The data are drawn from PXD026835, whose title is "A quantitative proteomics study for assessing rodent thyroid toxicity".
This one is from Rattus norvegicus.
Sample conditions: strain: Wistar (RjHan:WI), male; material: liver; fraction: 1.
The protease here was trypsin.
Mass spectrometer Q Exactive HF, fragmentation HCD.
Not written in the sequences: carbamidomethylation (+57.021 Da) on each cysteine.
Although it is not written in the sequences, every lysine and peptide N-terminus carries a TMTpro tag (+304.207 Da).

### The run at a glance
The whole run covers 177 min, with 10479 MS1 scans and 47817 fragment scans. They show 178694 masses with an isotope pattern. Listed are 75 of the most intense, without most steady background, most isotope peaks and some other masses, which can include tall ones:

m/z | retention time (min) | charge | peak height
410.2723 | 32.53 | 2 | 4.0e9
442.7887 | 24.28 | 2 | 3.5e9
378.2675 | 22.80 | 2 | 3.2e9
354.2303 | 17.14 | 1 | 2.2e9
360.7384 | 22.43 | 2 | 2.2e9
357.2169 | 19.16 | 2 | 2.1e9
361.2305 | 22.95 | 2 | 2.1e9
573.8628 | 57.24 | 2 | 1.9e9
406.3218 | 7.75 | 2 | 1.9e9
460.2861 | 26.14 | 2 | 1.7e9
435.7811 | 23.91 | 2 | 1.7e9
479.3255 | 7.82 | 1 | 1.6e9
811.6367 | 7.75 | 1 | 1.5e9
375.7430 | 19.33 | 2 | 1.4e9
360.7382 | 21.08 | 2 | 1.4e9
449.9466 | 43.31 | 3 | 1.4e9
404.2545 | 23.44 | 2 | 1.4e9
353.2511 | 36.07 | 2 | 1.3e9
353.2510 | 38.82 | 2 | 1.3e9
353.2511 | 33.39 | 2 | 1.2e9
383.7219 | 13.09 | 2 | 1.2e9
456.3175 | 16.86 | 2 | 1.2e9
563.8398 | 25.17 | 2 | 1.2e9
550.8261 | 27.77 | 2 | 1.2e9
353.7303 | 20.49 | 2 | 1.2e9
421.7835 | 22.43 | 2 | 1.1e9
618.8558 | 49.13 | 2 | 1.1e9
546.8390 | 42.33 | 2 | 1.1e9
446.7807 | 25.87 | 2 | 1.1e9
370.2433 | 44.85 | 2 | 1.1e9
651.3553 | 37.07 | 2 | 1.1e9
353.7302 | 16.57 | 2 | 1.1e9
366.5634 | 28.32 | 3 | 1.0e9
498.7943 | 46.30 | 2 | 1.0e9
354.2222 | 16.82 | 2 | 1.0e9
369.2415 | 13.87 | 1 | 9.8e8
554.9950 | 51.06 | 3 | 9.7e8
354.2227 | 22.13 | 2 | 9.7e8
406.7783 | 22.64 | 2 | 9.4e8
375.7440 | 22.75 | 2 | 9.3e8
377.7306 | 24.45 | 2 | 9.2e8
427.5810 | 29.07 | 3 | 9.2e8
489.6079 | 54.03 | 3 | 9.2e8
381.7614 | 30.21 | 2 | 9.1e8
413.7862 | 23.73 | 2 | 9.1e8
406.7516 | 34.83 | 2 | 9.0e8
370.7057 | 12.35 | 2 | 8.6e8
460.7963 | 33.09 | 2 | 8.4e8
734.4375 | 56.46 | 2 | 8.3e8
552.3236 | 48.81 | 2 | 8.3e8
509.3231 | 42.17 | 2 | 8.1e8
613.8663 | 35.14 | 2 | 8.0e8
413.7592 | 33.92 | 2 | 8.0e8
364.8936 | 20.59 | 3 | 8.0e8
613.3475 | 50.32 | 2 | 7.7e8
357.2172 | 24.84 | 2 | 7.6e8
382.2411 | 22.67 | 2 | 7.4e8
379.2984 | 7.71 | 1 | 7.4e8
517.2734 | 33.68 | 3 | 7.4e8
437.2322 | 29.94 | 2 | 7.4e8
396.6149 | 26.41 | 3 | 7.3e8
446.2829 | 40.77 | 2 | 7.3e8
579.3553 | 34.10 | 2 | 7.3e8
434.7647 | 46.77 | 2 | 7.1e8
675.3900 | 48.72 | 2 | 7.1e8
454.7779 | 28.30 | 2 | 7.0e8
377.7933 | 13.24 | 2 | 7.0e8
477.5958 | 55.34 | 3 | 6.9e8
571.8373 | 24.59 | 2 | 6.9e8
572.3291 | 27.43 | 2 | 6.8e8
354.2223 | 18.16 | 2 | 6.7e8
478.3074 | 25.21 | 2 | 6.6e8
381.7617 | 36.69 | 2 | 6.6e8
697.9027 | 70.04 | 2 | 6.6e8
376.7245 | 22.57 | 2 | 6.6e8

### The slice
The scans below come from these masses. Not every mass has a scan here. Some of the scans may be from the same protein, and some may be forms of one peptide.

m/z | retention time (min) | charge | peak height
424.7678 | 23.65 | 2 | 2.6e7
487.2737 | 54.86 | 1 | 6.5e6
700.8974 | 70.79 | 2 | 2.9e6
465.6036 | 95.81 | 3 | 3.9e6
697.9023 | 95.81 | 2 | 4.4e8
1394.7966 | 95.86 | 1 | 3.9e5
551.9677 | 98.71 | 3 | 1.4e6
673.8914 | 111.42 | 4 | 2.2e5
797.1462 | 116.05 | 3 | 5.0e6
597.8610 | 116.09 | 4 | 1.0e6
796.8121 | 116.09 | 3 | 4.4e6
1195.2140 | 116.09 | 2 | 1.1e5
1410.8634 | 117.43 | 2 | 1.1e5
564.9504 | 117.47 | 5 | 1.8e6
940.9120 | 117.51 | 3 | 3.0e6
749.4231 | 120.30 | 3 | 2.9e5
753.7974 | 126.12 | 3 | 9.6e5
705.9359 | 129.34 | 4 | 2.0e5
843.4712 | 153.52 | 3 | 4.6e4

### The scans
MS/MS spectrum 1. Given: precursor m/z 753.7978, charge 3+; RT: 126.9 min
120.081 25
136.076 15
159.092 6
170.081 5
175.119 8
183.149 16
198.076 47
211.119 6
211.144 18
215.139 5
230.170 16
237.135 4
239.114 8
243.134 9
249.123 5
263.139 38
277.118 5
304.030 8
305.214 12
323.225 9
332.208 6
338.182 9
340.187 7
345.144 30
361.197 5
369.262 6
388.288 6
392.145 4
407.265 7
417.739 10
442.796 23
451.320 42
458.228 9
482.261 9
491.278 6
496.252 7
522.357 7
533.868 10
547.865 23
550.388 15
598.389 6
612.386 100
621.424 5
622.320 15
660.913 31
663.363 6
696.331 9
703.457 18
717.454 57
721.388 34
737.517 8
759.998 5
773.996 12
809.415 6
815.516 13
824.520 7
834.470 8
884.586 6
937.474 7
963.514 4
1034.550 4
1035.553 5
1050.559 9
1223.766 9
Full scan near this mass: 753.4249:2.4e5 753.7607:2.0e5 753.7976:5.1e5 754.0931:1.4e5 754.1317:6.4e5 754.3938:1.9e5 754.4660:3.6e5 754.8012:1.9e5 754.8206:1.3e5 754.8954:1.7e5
What it could be:
1. KFPLEPLITHVLPF (confidence 0.99)
Peak identities:
120.081 25 imm. F
136.076 15 none
159.092 6 none
170.081 5 none
175.119 8 none
183.149 16 internal PL-CO
198.076 47 none
211.119 6 internal TH-CO
211.144 18 internal PL
215.139 5 internal IT
230.170 16 none
237.135 4 internal HV
239.114 8 internal TH
243.134 9 internal LE
249.123 5 none
263.139 38 y2
277.118 5 none
304.030 8 none
305.214 12 tag ion
323.225 9 none
332.208 6 none
338.182 9 internal THV
340.187 7 internal PLE
345.144 30 none
361.197 5 none
369.262 6 b1²⁺
388.288 6 none
392.145 4 none
407.265 7 none
417.739 10 none
442.796 23 b2²⁺
451.320 42 none
458.228 9 none
482.261 9 none
491.278 6 none
496.252 7 none
522.357 7 none
533.868 10 none
547.865 23 b4²⁺
550.388 15 none
598.389 6 none
612.386 100 b5²⁺
621.424 5 none
622.320 15 none
660.913 31 b6²⁺
663.363 6 none
696.331 9 none
703.457 18 none
717.454 57 b7²⁺
721.388 34 none
737.517 8 b1
759.998 5 none
773.996 12 b8²⁺
809.415 6 none
815.516 13 b9-H2O²⁺
824.520 7 b9²⁺
834.470 8 none
884.586 6 b2
937.474 7 none
963.514 4 none
1034.550 4 none
1035.553 5 none
1050.559 9 none
1223.766 9 b5

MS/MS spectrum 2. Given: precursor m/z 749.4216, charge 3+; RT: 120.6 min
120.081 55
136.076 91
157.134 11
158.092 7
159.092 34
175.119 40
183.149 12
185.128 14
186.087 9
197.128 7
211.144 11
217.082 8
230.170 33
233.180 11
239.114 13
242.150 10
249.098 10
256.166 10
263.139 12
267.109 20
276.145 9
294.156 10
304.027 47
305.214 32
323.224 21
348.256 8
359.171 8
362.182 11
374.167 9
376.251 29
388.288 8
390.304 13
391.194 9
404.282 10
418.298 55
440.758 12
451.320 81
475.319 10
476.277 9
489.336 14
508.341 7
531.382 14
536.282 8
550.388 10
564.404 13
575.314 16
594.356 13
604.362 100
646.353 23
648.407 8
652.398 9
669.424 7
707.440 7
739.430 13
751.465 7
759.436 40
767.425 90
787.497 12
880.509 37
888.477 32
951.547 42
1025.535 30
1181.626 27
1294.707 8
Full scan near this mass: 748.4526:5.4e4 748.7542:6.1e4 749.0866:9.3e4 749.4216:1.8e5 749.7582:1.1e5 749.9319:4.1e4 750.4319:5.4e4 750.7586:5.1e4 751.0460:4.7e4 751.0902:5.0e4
What it could be: unidentified

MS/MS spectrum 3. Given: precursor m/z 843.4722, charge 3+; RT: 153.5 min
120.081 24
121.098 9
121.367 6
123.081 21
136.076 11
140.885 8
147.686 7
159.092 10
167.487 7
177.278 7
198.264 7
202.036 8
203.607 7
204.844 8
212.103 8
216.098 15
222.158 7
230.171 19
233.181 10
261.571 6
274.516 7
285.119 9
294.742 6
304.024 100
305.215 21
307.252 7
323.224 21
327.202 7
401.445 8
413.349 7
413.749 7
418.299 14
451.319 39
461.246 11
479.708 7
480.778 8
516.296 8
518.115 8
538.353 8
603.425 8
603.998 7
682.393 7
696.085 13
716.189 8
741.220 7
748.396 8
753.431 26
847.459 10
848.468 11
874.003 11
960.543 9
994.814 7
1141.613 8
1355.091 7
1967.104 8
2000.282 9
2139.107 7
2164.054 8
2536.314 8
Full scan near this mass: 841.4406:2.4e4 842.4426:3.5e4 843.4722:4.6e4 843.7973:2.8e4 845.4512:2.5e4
What it could be: not identified

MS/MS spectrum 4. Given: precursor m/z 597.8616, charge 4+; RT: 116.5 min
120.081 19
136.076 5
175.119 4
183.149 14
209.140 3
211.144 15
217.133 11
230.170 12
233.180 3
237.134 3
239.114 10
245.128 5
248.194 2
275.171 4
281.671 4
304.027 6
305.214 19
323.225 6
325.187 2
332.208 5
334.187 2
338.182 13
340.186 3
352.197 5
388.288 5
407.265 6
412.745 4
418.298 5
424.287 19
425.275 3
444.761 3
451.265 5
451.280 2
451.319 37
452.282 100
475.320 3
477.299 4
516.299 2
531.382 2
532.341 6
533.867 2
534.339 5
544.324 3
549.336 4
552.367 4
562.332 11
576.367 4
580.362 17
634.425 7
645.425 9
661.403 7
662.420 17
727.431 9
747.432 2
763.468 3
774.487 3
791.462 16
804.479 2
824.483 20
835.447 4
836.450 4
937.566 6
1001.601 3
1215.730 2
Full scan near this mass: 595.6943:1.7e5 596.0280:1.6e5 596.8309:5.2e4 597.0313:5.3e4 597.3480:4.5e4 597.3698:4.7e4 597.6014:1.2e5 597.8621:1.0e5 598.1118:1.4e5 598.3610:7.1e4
What it could be:
1. FPLEPLITHVLPFEK (confidence 0.99)
Peak identities:
120.081 19 imm. F
136.076 5 none
175.119 4 none
183.149 14 internal PL-CO
209.140 3 internal HV-CO
211.144 15 internal PL
217.133 11 internal PF-CO
230.170 12 none
233.180 3 none
237.134 3 internal HV
239.114 10 internal TH
245.128 5 internal PF
248.194 2 none
275.171 4 none
281.671 4 none
304.027 6 none
305.214 19 tag ion
323.225 6 none
325.187 2 none
332.208 5 none
334.187 2 internal ITH-H2O
338.182 13 internal THV
340.186 3 internal PLE
352.197 5 internal ITH
388.288 5 none
407.265 6 none
412.745 4 y4²⁺
418.298 5 none
424.287 19 a1
425.275 3 internal PLIT
444.761 3 none
451.265 5 internal ITHV
451.280 2 none
451.319 37 y1
452.282 100 b1
475.320 3 none
477.299 4 none
516.299 2 none
531.382 2 none
532.341 6 none
533.867 2 none
534.339 5 none
544.324 3 none
549.336 4 b2
552.367 4 none
562.332 11 internal PLITH
576.367 4 none
580.362 17 y2
634.425 7 a3
645.425 9 none
661.403 7 internal PLITHV
662.420 17 b3
727.431 9 y3
747.432 2 none
763.468 3 a4
774.487 3 none
791.462 16 b4
804.479 2 none
824.483 20 y4
835.447 4 none
836.450 4 none
937.566 6 y5
1001.601 3 b6
1215.730 2 b8

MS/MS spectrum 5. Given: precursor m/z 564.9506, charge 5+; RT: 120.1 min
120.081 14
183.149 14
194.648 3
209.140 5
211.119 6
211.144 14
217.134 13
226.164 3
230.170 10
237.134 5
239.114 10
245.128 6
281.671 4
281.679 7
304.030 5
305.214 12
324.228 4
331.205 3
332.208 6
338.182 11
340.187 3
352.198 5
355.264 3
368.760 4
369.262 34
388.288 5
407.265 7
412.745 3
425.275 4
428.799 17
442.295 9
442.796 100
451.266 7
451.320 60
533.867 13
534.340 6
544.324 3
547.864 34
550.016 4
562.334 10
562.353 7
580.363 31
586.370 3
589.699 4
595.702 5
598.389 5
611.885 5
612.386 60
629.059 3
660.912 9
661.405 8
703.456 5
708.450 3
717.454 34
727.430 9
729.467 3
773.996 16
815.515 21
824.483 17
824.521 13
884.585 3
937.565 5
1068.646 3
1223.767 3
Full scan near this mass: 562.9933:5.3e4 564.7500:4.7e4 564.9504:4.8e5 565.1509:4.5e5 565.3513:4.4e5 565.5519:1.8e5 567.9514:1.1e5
Relative to scan 4, this peptide measures about 432.30 Da heavier. Shared peaks include scan 4's y1, y2, y3, y4, y4²⁺ and y5. Shifted by that mass: scan 4's b1 to 884.585 (b2 here), b4 to 1223.767 (b5 here).
What it could be:
1. KFPLEPLITHVLPFEK (confidence 0.99)
Peak identities:
120.081 14 imm. F
183.149 14 internal PL-CO
194.648 3 none
209.140 5 internal HV-CO
211.119 6 internal TH-CO
211.144 14 internal PL
217.134 13 internal FP-CO
226.164 3 y1²⁺
230.170 10 none
237.134 5 internal HV
239.114 10 internal TH
245.128 6 internal FP
281.671 4 none
281.679 7 y2-H2O²⁺
304.030 5 none
305.214 12 tag ion
324.228 4 internal PLI
331.205 3 none
332.208 6 none
338.182 11 internal THV
340.187 3 internal PLE
352.198 5 internal ITH
355.264 3 none
368.760 4 none
369.262 34 b1²⁺
388.288 5 none
407.265 7 none
412.745 3 y4²⁺
425.275 4 internal PLIT
428.799 17 none
442.295 9 none
442.796 100 b2²⁺
451.266 7 internal ITHV
451.320 60 y1
533.867 13 none
534.340 6 none
544.324 3 none
547.864 34 b4²⁺
550.016 4 none
562.334 10 internal PLITH
562.353 7 y2-H2O
580.363 31 y2
586.370 3 none
589.699 4 none
595.702 5 b10³⁺
598.389 5 none
611.885 5 none
612.386 60 b5²⁺
629.059 3 none
660.912 9 b6²⁺
661.405 8 internal PLITHV
703.456 5 none
708.450 3 b7-H2O²⁺
717.454 34 b7²⁺
727.430 9 y3
729.467 3 none
773.996 16 b8²⁺
815.515 21 b9-H2O²⁺
824.483 17 y4
824.521 13 b9²⁺
884.585 3 b2
937.565 5 y5
1068.646 3 none
1223.767 3 b5

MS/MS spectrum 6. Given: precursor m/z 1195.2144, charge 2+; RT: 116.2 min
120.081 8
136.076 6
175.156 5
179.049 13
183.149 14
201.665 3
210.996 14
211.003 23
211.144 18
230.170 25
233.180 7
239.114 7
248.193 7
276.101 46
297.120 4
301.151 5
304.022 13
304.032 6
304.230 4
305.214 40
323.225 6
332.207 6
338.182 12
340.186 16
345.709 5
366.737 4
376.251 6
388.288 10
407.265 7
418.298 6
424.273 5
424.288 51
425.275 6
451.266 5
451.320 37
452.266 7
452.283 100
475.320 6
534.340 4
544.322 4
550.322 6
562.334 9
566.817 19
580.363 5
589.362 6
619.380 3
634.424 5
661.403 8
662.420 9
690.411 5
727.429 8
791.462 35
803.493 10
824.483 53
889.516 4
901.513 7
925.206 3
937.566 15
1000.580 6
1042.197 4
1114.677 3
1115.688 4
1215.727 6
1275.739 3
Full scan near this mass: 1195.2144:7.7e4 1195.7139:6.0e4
What it could be:
1. FPLEPLITHVLPFEK as its M+1 isotope (confidence 0.99)
Peak identities:
120.081 8 imm. F
136.076 6 none
175.156 5 none
179.049 13 none
183.149 14 internal PL-CO
201.665 3 none
210.996 14 none
211.003 23 none
211.144 18 internal PL
230.170 25 none
233.180 7 none
239.114 7 internal TH
248.193 7 none
276.101 46 none
297.120 4 none
301.151 5 none
304.022 13 none
304.032 6 none
304.230 4 none
305.214 40 tag ion
323.225 6 none
332.207 6 none
338.182 12 internal THV
340.186 16 internal PLE
345.709 5 none
366.737 4 none
376.251 6 none
388.288 10 none
407.265 7 none
418.298 6 none
424.273 5 none
424.288 51 a1
425.275 6 internal PLIT
451.266 5 internal ITHV
451.320 37 y1
452.266 7 none
452.283 100 b1
475.320 6 none
534.340 4 none
544.322 4 none
550.322 6 internal PLEPL
562.334 9 internal PLITH
566.817 19 none
580.363 5 y2
589.362 6 none
619.380 3 none
634.424 5 a3
661.403 8 internal PLITHV
662.420 9 b3
690.411 5 none
727.429 8 y3
791.462 35 b4
803.493 10 none
824.483 53 y4
889.516 4 none
901.513 7 none
925.206 3 none
937.566 15 y5
1000.580 6 none
1042.197 4 none
1114.677 3 b7
1115.688 4 b7 iso1
1215.727 6 b8
1275.739 3 none

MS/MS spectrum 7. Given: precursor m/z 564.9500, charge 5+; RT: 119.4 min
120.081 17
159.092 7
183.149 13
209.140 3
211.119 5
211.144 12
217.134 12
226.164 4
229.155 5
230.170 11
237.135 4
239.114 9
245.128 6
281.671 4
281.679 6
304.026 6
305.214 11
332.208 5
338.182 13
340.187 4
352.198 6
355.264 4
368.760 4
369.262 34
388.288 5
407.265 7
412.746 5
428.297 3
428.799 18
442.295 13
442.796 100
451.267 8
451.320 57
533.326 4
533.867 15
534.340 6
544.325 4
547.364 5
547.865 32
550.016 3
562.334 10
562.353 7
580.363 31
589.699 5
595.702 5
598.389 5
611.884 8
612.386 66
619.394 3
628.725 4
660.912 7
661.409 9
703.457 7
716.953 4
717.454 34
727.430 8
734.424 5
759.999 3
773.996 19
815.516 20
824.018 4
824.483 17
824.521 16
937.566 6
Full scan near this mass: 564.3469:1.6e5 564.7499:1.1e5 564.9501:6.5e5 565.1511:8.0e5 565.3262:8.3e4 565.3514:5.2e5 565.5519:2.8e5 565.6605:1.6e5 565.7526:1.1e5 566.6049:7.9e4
Same precursor as scan 5. The peaks in common include scan 5's b10³⁺, y1, y1²⁺, y2, y3, y4, y4²⁺ and y5.
What it could be:
1. KFPLEPLITHVLPFEK (confidence 0.99)
Peak identities:
120.081 17 imm. F
159.092 7 none
183.149 13 internal PL-CO
209.140 3 internal HV-CO
211.119 5 internal TH-CO
211.144 12 internal PL
217.134 12 internal FP-CO
226.164 4 y1²⁺
229.155 5 none
230.170 11 none
237.135 4 internal HV
239.114 9 internal TH
245.128 6 internal FP
281.671 4 none
281.679 6 y2-H2O²⁺
304.026 6 none
305.214 11 tag ion
332.208 5 none
338.182 13 internal THV
340.187 4 internal PLE
352.198 6 internal ITH
355.264 4 none
368.760 4 none
369.262 34 b1²⁺
388.288 5 none
407.265 7 none
412.746 5 y4²⁺
428.297 3 none
428.799 18 none
442.295 13 none
442.796 100 b2²⁺
451.267 8 internal ITHV
451.320 57 y1
533.326 4 y11³⁺
533.867 15 none
534.340 6 none
544.325 4 none
547.364 5 none
547.865 32 b4²⁺
550.016 3 none
562.334 10 internal PLITH
562.353 7 y2-H2O
580.363 31 y2
589.699 5 none
595.702 5 b10³⁺
598.389 5 none
611.884 8 none
612.386 66 b5²⁺
619.394 3 none
628.725 4 b11³⁺
660.912 7 b6²⁺
661.409 9 b6²⁺ iso1
703.457 7 none
716.953 4 none
717.454 34 b7²⁺
727.430 8 y3
734.424 5 none
759.999 3 none
773.996 19 b8²⁺
815.516 20 b9-H2O²⁺
824.018 4 none
824.483 17 y4
824.521 16 b9²⁺
937.566 6 y5

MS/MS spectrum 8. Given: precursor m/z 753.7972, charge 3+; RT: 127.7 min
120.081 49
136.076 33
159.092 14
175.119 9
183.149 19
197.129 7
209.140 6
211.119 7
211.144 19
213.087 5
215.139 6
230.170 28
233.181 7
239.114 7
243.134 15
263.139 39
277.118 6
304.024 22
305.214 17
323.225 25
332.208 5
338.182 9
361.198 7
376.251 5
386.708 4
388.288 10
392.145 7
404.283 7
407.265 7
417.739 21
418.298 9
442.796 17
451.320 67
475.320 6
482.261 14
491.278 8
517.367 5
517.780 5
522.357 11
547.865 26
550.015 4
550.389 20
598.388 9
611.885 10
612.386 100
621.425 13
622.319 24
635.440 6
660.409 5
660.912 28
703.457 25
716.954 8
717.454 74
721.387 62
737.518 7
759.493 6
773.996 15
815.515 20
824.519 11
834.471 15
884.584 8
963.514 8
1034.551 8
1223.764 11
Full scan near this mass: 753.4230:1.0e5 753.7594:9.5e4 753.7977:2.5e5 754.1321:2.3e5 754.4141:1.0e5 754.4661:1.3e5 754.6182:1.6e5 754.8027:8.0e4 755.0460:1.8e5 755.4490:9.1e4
The same precursor as scan 1. The peaks in common include that scan's b4²⁺, b5, b5²⁺, b6²⁺, b7²⁺, b8²⁺, b9²⁺ and y2.
What it could be:
1. KFPLEPLITHVLPF (confidence 0.99)
Peak identities:
120.081 49 imm. F
136.076 33 none
159.092 14 none
175.119 9 none
183.149 19 none
197.129 7 none
209.140 6 none
211.119 7 none
211.144 19 none
213.087 5 none
215.139 6 none
230.170 28 none
233.181 7 none
239.114 7 none
243.134 15 none
263.139 39 y2
277.118 6 none
304.024 22 none
305.214 17 tag ion
323.225 25 none
332.208 5 none
338.182 9 internal THV
361.198 7 none
376.251 5 none
386.708 4 none
388.288 10 none
392.145 7 none
404.283 7 none
407.265 7 none
417.739 21 none
418.298 9 none
442.796 17 b2²⁺
451.320 67 none
475.320 6 none
482.261 14 none
491.278 8 none
517.367 5 none
517.780 5 none
522.357 11 none
547.865 26 b4²⁺
550.015 4 none
550.389 20 none
598.388 9 none
611.885 10 none
612.386 100 b5²⁺
621.425 13 none
622.319 24 none
635.440 6 none
660.409 5 none
660.912 28 b6²⁺
703.457 25 none
716.954 8 none
717.454 74 b7²⁺
721.387 62 none
737.518 7 b1
759.493 6 none
773.996 15 b8²⁺
815.515 20 b9-H2O²⁺
824.519 11 b9²⁺
834.471 15 none
884.584 8 b2
963.514 8 none
1034.551 8 none
1223.764 11 b5

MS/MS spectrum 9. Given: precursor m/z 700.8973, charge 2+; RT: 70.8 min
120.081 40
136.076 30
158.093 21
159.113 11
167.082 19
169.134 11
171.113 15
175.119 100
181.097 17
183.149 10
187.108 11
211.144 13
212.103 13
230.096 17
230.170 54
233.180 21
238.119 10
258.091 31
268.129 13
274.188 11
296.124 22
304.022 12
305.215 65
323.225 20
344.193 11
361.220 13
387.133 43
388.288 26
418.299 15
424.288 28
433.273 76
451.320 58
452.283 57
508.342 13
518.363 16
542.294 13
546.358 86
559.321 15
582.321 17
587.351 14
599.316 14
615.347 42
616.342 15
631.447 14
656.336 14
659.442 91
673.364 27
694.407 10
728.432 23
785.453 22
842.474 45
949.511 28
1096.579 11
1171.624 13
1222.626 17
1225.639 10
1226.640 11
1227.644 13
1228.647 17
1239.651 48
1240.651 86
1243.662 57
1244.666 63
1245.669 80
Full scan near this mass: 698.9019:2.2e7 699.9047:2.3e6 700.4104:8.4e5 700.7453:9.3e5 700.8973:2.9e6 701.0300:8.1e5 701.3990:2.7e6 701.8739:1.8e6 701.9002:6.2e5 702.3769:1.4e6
What it could be:
1. FYLGGPTSVR (confidence 0.99)
Peak identities:
120.081 40 imm. F
136.076 30 imm. Y
158.093 21 y1-NH3
159.113 11 none
167.082 19 none
169.134 11 none
171.113 15 none
175.119 100 y1
181.097 17 none
183.149 10 none
187.108 11 none
211.144 13 none
212.103 13 internal GGP
230.096 17 none
230.170 54 none
233.180 21 none
238.119 10 none
258.091 31 none
268.129 13 none
274.188 11 y2
296.124 22 none
304.022 12 none
305.215 65 tag ion
323.225 20 none
344.193 11 y3-NH3
361.220 13 y3
387.133 43 none
388.288 26 none
418.299 15 none
424.288 28 a1
433.273 76 none
451.320 58 none
452.283 57 b1
508.342 13 none
518.363 16 none
542.294 13 y5-NH3
546.358 86 none
559.321 15 y5
582.321 17 none
587.351 14 a2
599.316 14 y6-NH3
615.347 42 b2
616.342 15 y6
631.447 14 none
656.336 14 y7-NH3
659.442 91 none
673.364 27 y7
694.407 10 none
728.432 23 b3
785.453 22 b4
842.474 45 b5
949.511 28 y9
1096.579 11 none
1171.624 13 none
1222.626 17 none
1225.639 10 none
1226.640 11 none
1227.644 13 none
1228.647 17 none
1239.651 48 none
1240.651 86 none
1243.662 57 none
1244.666 63 none
1245.669 80 none

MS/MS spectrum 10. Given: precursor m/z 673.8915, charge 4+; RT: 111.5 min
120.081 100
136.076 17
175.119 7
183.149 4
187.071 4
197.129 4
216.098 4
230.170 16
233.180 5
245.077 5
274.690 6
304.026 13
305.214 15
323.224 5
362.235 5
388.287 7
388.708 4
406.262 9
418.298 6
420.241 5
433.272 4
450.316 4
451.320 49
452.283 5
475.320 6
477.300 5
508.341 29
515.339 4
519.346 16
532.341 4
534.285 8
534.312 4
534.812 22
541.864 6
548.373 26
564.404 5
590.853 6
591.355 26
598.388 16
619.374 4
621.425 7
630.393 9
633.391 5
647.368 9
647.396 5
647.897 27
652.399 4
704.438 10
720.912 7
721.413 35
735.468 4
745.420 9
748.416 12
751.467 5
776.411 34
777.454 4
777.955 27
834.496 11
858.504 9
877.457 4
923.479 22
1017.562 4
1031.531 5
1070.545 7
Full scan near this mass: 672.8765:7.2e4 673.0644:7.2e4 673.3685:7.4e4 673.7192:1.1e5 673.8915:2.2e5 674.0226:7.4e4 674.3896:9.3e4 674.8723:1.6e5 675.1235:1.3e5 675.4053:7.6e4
What it could be:
1. TKDDIIICEIGEVFK (confidence 0.99)
Peak identities:
120.081 100 imm. F
136.076 17 none
175.119 7 none
183.149 4 none
187.071 4 none
197.129 4 none
216.098 4 none
230.170 16 none
233.180 5 none
245.077 5 none
274.690 6 none
304.026 13 none
305.214 15 tag ion
323.224 5 none
362.235 5 none
388.287 7 none
388.708 4 none
406.262 9 b1
418.298 6 none
420.241 5 none
433.272 4 none
450.316 4 none
451.320 49 y1
452.283 5 none
475.320 6 none
477.300 5 b3²⁺
508.341 29 none
515.339 4 none
519.346 16 none
532.341 4 none
534.285 8 none
534.312 4 none
534.812 22 b4²⁺
541.864 6 none
548.373 26 none
564.404 5 none
590.853 6 none
591.355 26 b5²⁺
598.388 16 y2
619.374 4 none
621.425 7 none
630.393 9 none
633.391 5 none
647.368 9 none
647.396 5 none
647.897 27 b6²⁺
652.399 4 none
704.438 10 b7²⁺
720.912 7 none
721.413 35 none
735.468 4 none
745.420 9 none
748.416 12 none
751.467 5 none
776.411 34 none
777.454 4 none
777.955 27 none
834.496 11 none
858.504 9 none
877.457 4 none
923.479 22 none
1017.562 4 none
1031.531 5 none
1070.545 7 none
Probably mixed in: GIGTDEATIIDIITQR [z=3] - y1 175.119, b2 475.320, b3 532.341, y5 630.393, b4 633.391, y6 745.420, b5 748.416, y7 858.504, b6 877.457

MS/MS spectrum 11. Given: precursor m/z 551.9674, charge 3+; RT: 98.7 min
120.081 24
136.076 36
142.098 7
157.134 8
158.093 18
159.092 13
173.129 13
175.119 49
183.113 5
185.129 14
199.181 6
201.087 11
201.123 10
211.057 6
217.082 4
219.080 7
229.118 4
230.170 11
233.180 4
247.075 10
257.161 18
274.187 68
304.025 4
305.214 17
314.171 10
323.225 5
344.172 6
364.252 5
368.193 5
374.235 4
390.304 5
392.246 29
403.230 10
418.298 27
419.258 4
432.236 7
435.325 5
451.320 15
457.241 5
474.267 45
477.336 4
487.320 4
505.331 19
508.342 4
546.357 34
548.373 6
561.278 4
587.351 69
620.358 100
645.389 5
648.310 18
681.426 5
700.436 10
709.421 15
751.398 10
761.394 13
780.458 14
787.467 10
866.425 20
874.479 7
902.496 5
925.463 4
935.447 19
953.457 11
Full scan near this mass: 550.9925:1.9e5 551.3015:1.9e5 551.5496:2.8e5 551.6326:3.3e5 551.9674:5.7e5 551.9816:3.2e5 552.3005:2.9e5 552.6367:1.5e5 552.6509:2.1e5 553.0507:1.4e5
What it could be: unknown

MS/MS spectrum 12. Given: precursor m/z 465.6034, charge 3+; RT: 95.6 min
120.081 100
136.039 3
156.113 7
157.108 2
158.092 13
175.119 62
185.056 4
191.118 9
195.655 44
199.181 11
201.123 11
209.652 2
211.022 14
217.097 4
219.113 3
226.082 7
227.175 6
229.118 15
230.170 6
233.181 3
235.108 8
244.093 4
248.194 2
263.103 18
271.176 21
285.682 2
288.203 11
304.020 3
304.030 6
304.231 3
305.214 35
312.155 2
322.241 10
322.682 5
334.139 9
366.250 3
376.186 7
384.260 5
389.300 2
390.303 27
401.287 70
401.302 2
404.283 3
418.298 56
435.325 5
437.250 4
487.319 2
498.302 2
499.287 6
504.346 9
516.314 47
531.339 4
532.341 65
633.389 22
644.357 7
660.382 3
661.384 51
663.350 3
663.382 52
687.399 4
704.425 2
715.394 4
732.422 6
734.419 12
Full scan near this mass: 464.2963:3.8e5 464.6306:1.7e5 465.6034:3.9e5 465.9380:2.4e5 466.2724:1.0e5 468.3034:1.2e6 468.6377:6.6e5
What it could be:
1. INEAFDLLR (confidence 0.99)
Peak identities:
120.081 100 imm. F
136.039 3 none
156.113 7 none
157.108 2 y1-H2O
158.092 13 y1-NH3
175.119 62 y1
185.056 4 none
191.118 9 internal AF-CO
195.655 44 none
199.181 11 internal LL-CO
201.123 11 internal DL-CO
209.652 2 none
211.022 14 none
217.097 4 none
219.113 3 internal AF
226.082 7 internal NE-H2O
227.175 6 internal LL
229.118 15 internal DL
230.170 6 none
233.181 3 none
235.108 8 internal FD-CO
244.093 4 internal NE
248.194 2 none
263.103 18 internal FD
271.176 21 y2-NH3
285.682 2 none
288.203 11 y2
304.020 3 none
304.030 6 none
304.231 3 none
305.214 35 tag ion
312.155 2 none
322.241 10 none
322.682 5 none
334.139 9 internal AFD
366.250 3 none
376.186 7 internal FDL
384.260 5 y3-NH3
389.300 2 none
390.303 27 a1
401.287 70 y3
401.302 2 none
404.283 3 none
418.298 56 b1
435.325 5 none
437.250 4 none
487.319 2 none
498.302 2 y4-H2O
499.287 6 y4-NH3
504.346 9 a2
516.314 47 y4
531.339 4 none
532.341 65 b2
633.389 22 a3
644.357 7 b3-NH3
660.382 3 none
661.384 51 b3
663.350 3 none
663.382 52 y5
687.399 4 none
704.425 2 a4
715.394 4 b4-NH3
732.422 6 b4
734.419 12 y6

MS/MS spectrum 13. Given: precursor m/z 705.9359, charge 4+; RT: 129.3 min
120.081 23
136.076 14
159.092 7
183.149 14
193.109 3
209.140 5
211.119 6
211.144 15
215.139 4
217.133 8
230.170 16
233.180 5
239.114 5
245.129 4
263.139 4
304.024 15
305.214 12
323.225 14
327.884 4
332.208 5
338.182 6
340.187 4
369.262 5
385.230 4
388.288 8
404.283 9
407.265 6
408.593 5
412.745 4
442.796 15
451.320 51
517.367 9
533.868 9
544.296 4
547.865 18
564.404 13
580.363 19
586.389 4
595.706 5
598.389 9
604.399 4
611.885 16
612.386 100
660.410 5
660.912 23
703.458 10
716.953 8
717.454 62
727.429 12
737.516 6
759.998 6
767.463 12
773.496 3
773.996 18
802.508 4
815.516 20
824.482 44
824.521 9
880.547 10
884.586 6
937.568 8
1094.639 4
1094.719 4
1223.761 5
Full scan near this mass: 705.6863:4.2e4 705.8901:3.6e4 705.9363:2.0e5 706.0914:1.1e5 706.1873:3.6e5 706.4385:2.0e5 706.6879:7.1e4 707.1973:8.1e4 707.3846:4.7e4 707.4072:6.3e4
The same neutral mass as scan 7, in a different charge state, but 10 min later. Recurring here: scan 7's b9²⁺, b10³⁺, y1, y2, y3, y4, y4²⁺ and y5.
What it could be:
1. KFPLEPLITHVLPFEK (confidence 0.99)
Peak identities:
120.081 23 imm. F
136.076 14 none
159.092 7 none
183.149 14 internal PL-CO
193.109 3 none
209.140 5 none
211.119 6 internal TH-CO
211.144 15 internal PL
215.139 4 internal IT
217.133 8 internal FP-CO
230.170 16 none
233.180 5 none
239.114 5 internal TH
245.129 4 internal FP
263.139 4 none
304.024 15 none
305.214 12 tag ion
323.225 14 none
327.884 4 none
332.208 5 none
338.182 6 internal THV
340.187 4 internal PLE
369.262 5 b1²⁺
385.230 4 none
388.288 8 none
404.283 9 none
407.265 6 none
408.593 5 none
412.745 4 y4²⁺
442.796 15 b2²⁺
451.320 51 y1
517.367 9 none
533.868 9 none
544.296 4 none
547.865 18 b4²⁺
564.404 13 none
580.363 19 y2
586.389 4 none
595.706 5 b10³⁺
598.389 9 none
604.399 4 none
611.885 16 none
612.386 100 b5²⁺
660.410 5 none
660.912 23 b6²⁺
703.458 10 none
716.953 8 none
717.454 62 b7²⁺
727.429 12 y3
737.516 6 b1
759.998 6 none
767.463 12 none
773.496 3 none
773.996 18 b8²⁺
802.508 4 none
815.516 20 b9-H2O²⁺
824.482 44 y4
824.521 9 b9²⁺
880.547 10 none
884.586 6 b2
937.568 8 y5
1094.639 4 none
1094.719 4 b4
1223.761 5 b5

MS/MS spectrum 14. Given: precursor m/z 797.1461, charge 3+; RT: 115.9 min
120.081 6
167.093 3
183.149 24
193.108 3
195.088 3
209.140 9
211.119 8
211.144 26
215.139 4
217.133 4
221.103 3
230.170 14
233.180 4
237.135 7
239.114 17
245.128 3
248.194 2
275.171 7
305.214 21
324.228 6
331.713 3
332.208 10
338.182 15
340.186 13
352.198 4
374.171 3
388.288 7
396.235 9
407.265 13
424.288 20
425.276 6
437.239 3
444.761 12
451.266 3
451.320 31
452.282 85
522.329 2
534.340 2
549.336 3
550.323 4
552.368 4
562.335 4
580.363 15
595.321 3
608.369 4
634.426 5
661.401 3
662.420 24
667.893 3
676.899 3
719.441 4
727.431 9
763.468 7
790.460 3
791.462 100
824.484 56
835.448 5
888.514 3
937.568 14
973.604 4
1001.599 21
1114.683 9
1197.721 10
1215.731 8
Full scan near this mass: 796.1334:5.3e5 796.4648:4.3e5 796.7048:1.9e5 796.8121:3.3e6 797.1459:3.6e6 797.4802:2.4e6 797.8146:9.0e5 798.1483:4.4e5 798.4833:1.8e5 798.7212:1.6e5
What it could be:
1. FPLEPLITHVLPFEK as its M+1 isotope (confidence 0.99)
Peak identities:
120.081 6 imm. F
167.093 3 none
183.149 24 internal PL-CO
193.108 3 none
195.088 3 none
209.140 9 internal HV-CO
211.119 8 internal TH-CO
211.144 26 internal PL
215.139 4 internal IT
217.133 4 internal PF-CO
221.103 3 internal TH-H2O
230.170 14 none
233.180 4 none
237.135 7 internal HV
239.114 17 internal TH
245.128 3 internal PF
248.194 2 none
275.171 7 none
305.214 21 tag ion
324.228 6 internal PLI
331.713 3 none
332.208 10 none
338.182 15 internal THV
340.186 13 internal PLE
352.198 4 internal ITH
374.171 3 internal PFE
388.288 7 none
396.235 9 none
407.265 13 none
424.288 20 a1
425.276 6 internal PLIT
437.239 3 internal PLEP
444.761 12 none
451.266 3 internal ITHV
451.320 31 y1
452.282 85 b1
522.329 2 none
534.340 2 none
549.336 3 b2
550.323 4 internal PLEPL
552.368 4 none
562.335 4 internal PLITH
580.363 15 y2
595.321 3 none
608.369 4 none
634.426 5 a3
661.401 3 internal PLITHV
662.420 24 b3
667.893 3 b9-H2O²⁺
676.899 3 b9²⁺
719.441 4 none
727.431 9 y3
763.468 7 a4
790.460 3 none
791.462 100 b4
824.484 56 y4
835.448 5 none
888.514 3 b5
937.568 14 y5
973.604 4 a6
1001.599 21 b6
1114.683 9 b7
1197.721 10 b8-H2O
1215.731 8 b8

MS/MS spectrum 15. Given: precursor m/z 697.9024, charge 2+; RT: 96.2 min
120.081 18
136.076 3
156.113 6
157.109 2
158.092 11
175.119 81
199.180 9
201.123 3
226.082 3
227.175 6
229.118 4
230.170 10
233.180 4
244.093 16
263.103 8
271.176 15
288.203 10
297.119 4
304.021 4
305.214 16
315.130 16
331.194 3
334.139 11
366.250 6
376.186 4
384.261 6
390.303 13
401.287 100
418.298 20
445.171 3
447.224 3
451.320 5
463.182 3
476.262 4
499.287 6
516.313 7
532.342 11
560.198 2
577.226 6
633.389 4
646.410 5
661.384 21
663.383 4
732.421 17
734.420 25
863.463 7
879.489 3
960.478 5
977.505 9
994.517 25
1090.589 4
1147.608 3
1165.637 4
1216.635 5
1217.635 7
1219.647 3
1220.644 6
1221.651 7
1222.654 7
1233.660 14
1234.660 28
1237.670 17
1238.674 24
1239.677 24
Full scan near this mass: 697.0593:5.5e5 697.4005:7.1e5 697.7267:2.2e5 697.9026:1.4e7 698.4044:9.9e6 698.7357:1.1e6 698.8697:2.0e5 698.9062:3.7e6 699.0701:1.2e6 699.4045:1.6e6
The same neutral mass as scan 12, at another charge. Recurring here: scan 12's b3, b4, y1, y2, y3, y4, y5 and y6.
What it could be:
1. INEAFDLLR (confidence 0.99)
Peak identities:
120.081 18 imm. F
136.076 3 none
156.113 6 none
157.109 2 y1-H2O
158.092 11 y1-NH3
175.119 81 y1
199.180 9 internal LL-CO
201.123 3 internal DL-CO
226.082 3 internal NE-H2O
227.175 6 internal LL
229.118 4 internal DL
230.170 10 none
233.180 4 none
244.093 16 internal NE
263.103 8 internal FD
271.176 15 y2-NH3
288.203 10 y2
297.119 4 internal NEA-H2O
304.021 4 none
305.214 16 tag ion
315.130 16 internal NEA
331.194 3 none
334.139 11 internal AFD
366.250 6 none
376.186 4 internal FDL
384.261 6 y3-NH3
390.303 13 a1
401.287 100 y3
418.298 20 b1
445.171 3 none
447.224 3 internal AFDL
451.320 5 none
463.182 3 internal EAFD
476.262 4 none
499.287 6 y4-NH3
516.313 7 y4
532.342 11 b2
560.198 2 none
577.226 6 none
633.389 4 a3
646.410 5 none
661.384 21 b3
663.383 4 y5
732.421 17 b4
734.420 25 y6
863.463 7 y7
879.489 3 b5
960.478 5 y8-NH3
977.505 9 y8
994.517 25 b6
1090.589 4 none
1147.608 3 none
1165.637 4 none
1216.635 5 none
1217.635 7 none
1219.647 3 none
1220.644 6 none
1221.651 7 none
1222.654 7 none
1233.660 14 none
1234.660 28 none
1237.670 17 none
1238.674 24 none
1239.677 24 none

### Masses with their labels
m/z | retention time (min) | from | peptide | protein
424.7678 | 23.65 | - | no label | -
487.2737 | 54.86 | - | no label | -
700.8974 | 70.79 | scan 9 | FYLGGPTSVR | Samm50
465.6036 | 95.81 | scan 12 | INEAFDLLR | Adh1
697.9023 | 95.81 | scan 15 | INEAFDLLR | Adh1
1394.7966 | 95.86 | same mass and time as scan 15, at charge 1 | INEAFDLLR | Adh1
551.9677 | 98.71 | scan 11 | no label | -
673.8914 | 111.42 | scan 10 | TKDDIIICEIGEVFK | Samm50
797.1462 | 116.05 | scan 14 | FPLEPLITHVLPFEK as its M+1 isotope | Adh1
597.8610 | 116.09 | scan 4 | FPLEPLITHVLPFEK | Adh1
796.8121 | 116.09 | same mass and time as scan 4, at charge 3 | FPLEPLITHVLPFEK | Adh1
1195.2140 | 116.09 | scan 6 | FPLEPLITHVLPFEK as its M+1 isotope | Adh1
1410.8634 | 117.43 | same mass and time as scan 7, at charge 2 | KFPLEPLITHVLPFEK | Adh1
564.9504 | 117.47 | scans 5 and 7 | KFPLEPLITHVLPFEK | Adh1
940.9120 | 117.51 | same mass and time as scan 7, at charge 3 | KFPLEPLITHVLPFEK | Adh1
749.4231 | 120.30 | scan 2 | no label | -
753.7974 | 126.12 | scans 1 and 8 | KFPLEPLITHVLPF | Adh1
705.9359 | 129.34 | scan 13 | KFPLEPLITHVLPFEK | Adh1
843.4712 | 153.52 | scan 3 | no label | -

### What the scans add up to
- Scans 1, 4, 5, 6, 7, 8, 12, 13, 14 and 15: 4 peptides of Alcohol dehydrogenase 1 (Adh1, P06757). These scans cover residues 341-365 of its 376 residues.
- Scans 9 and 10: 2 peptides of Sorting and assembly machinery component 50 homolog (Samm50, Q6AXV4). These scans cover residues 58-72 and 337-346 of its 469 residues.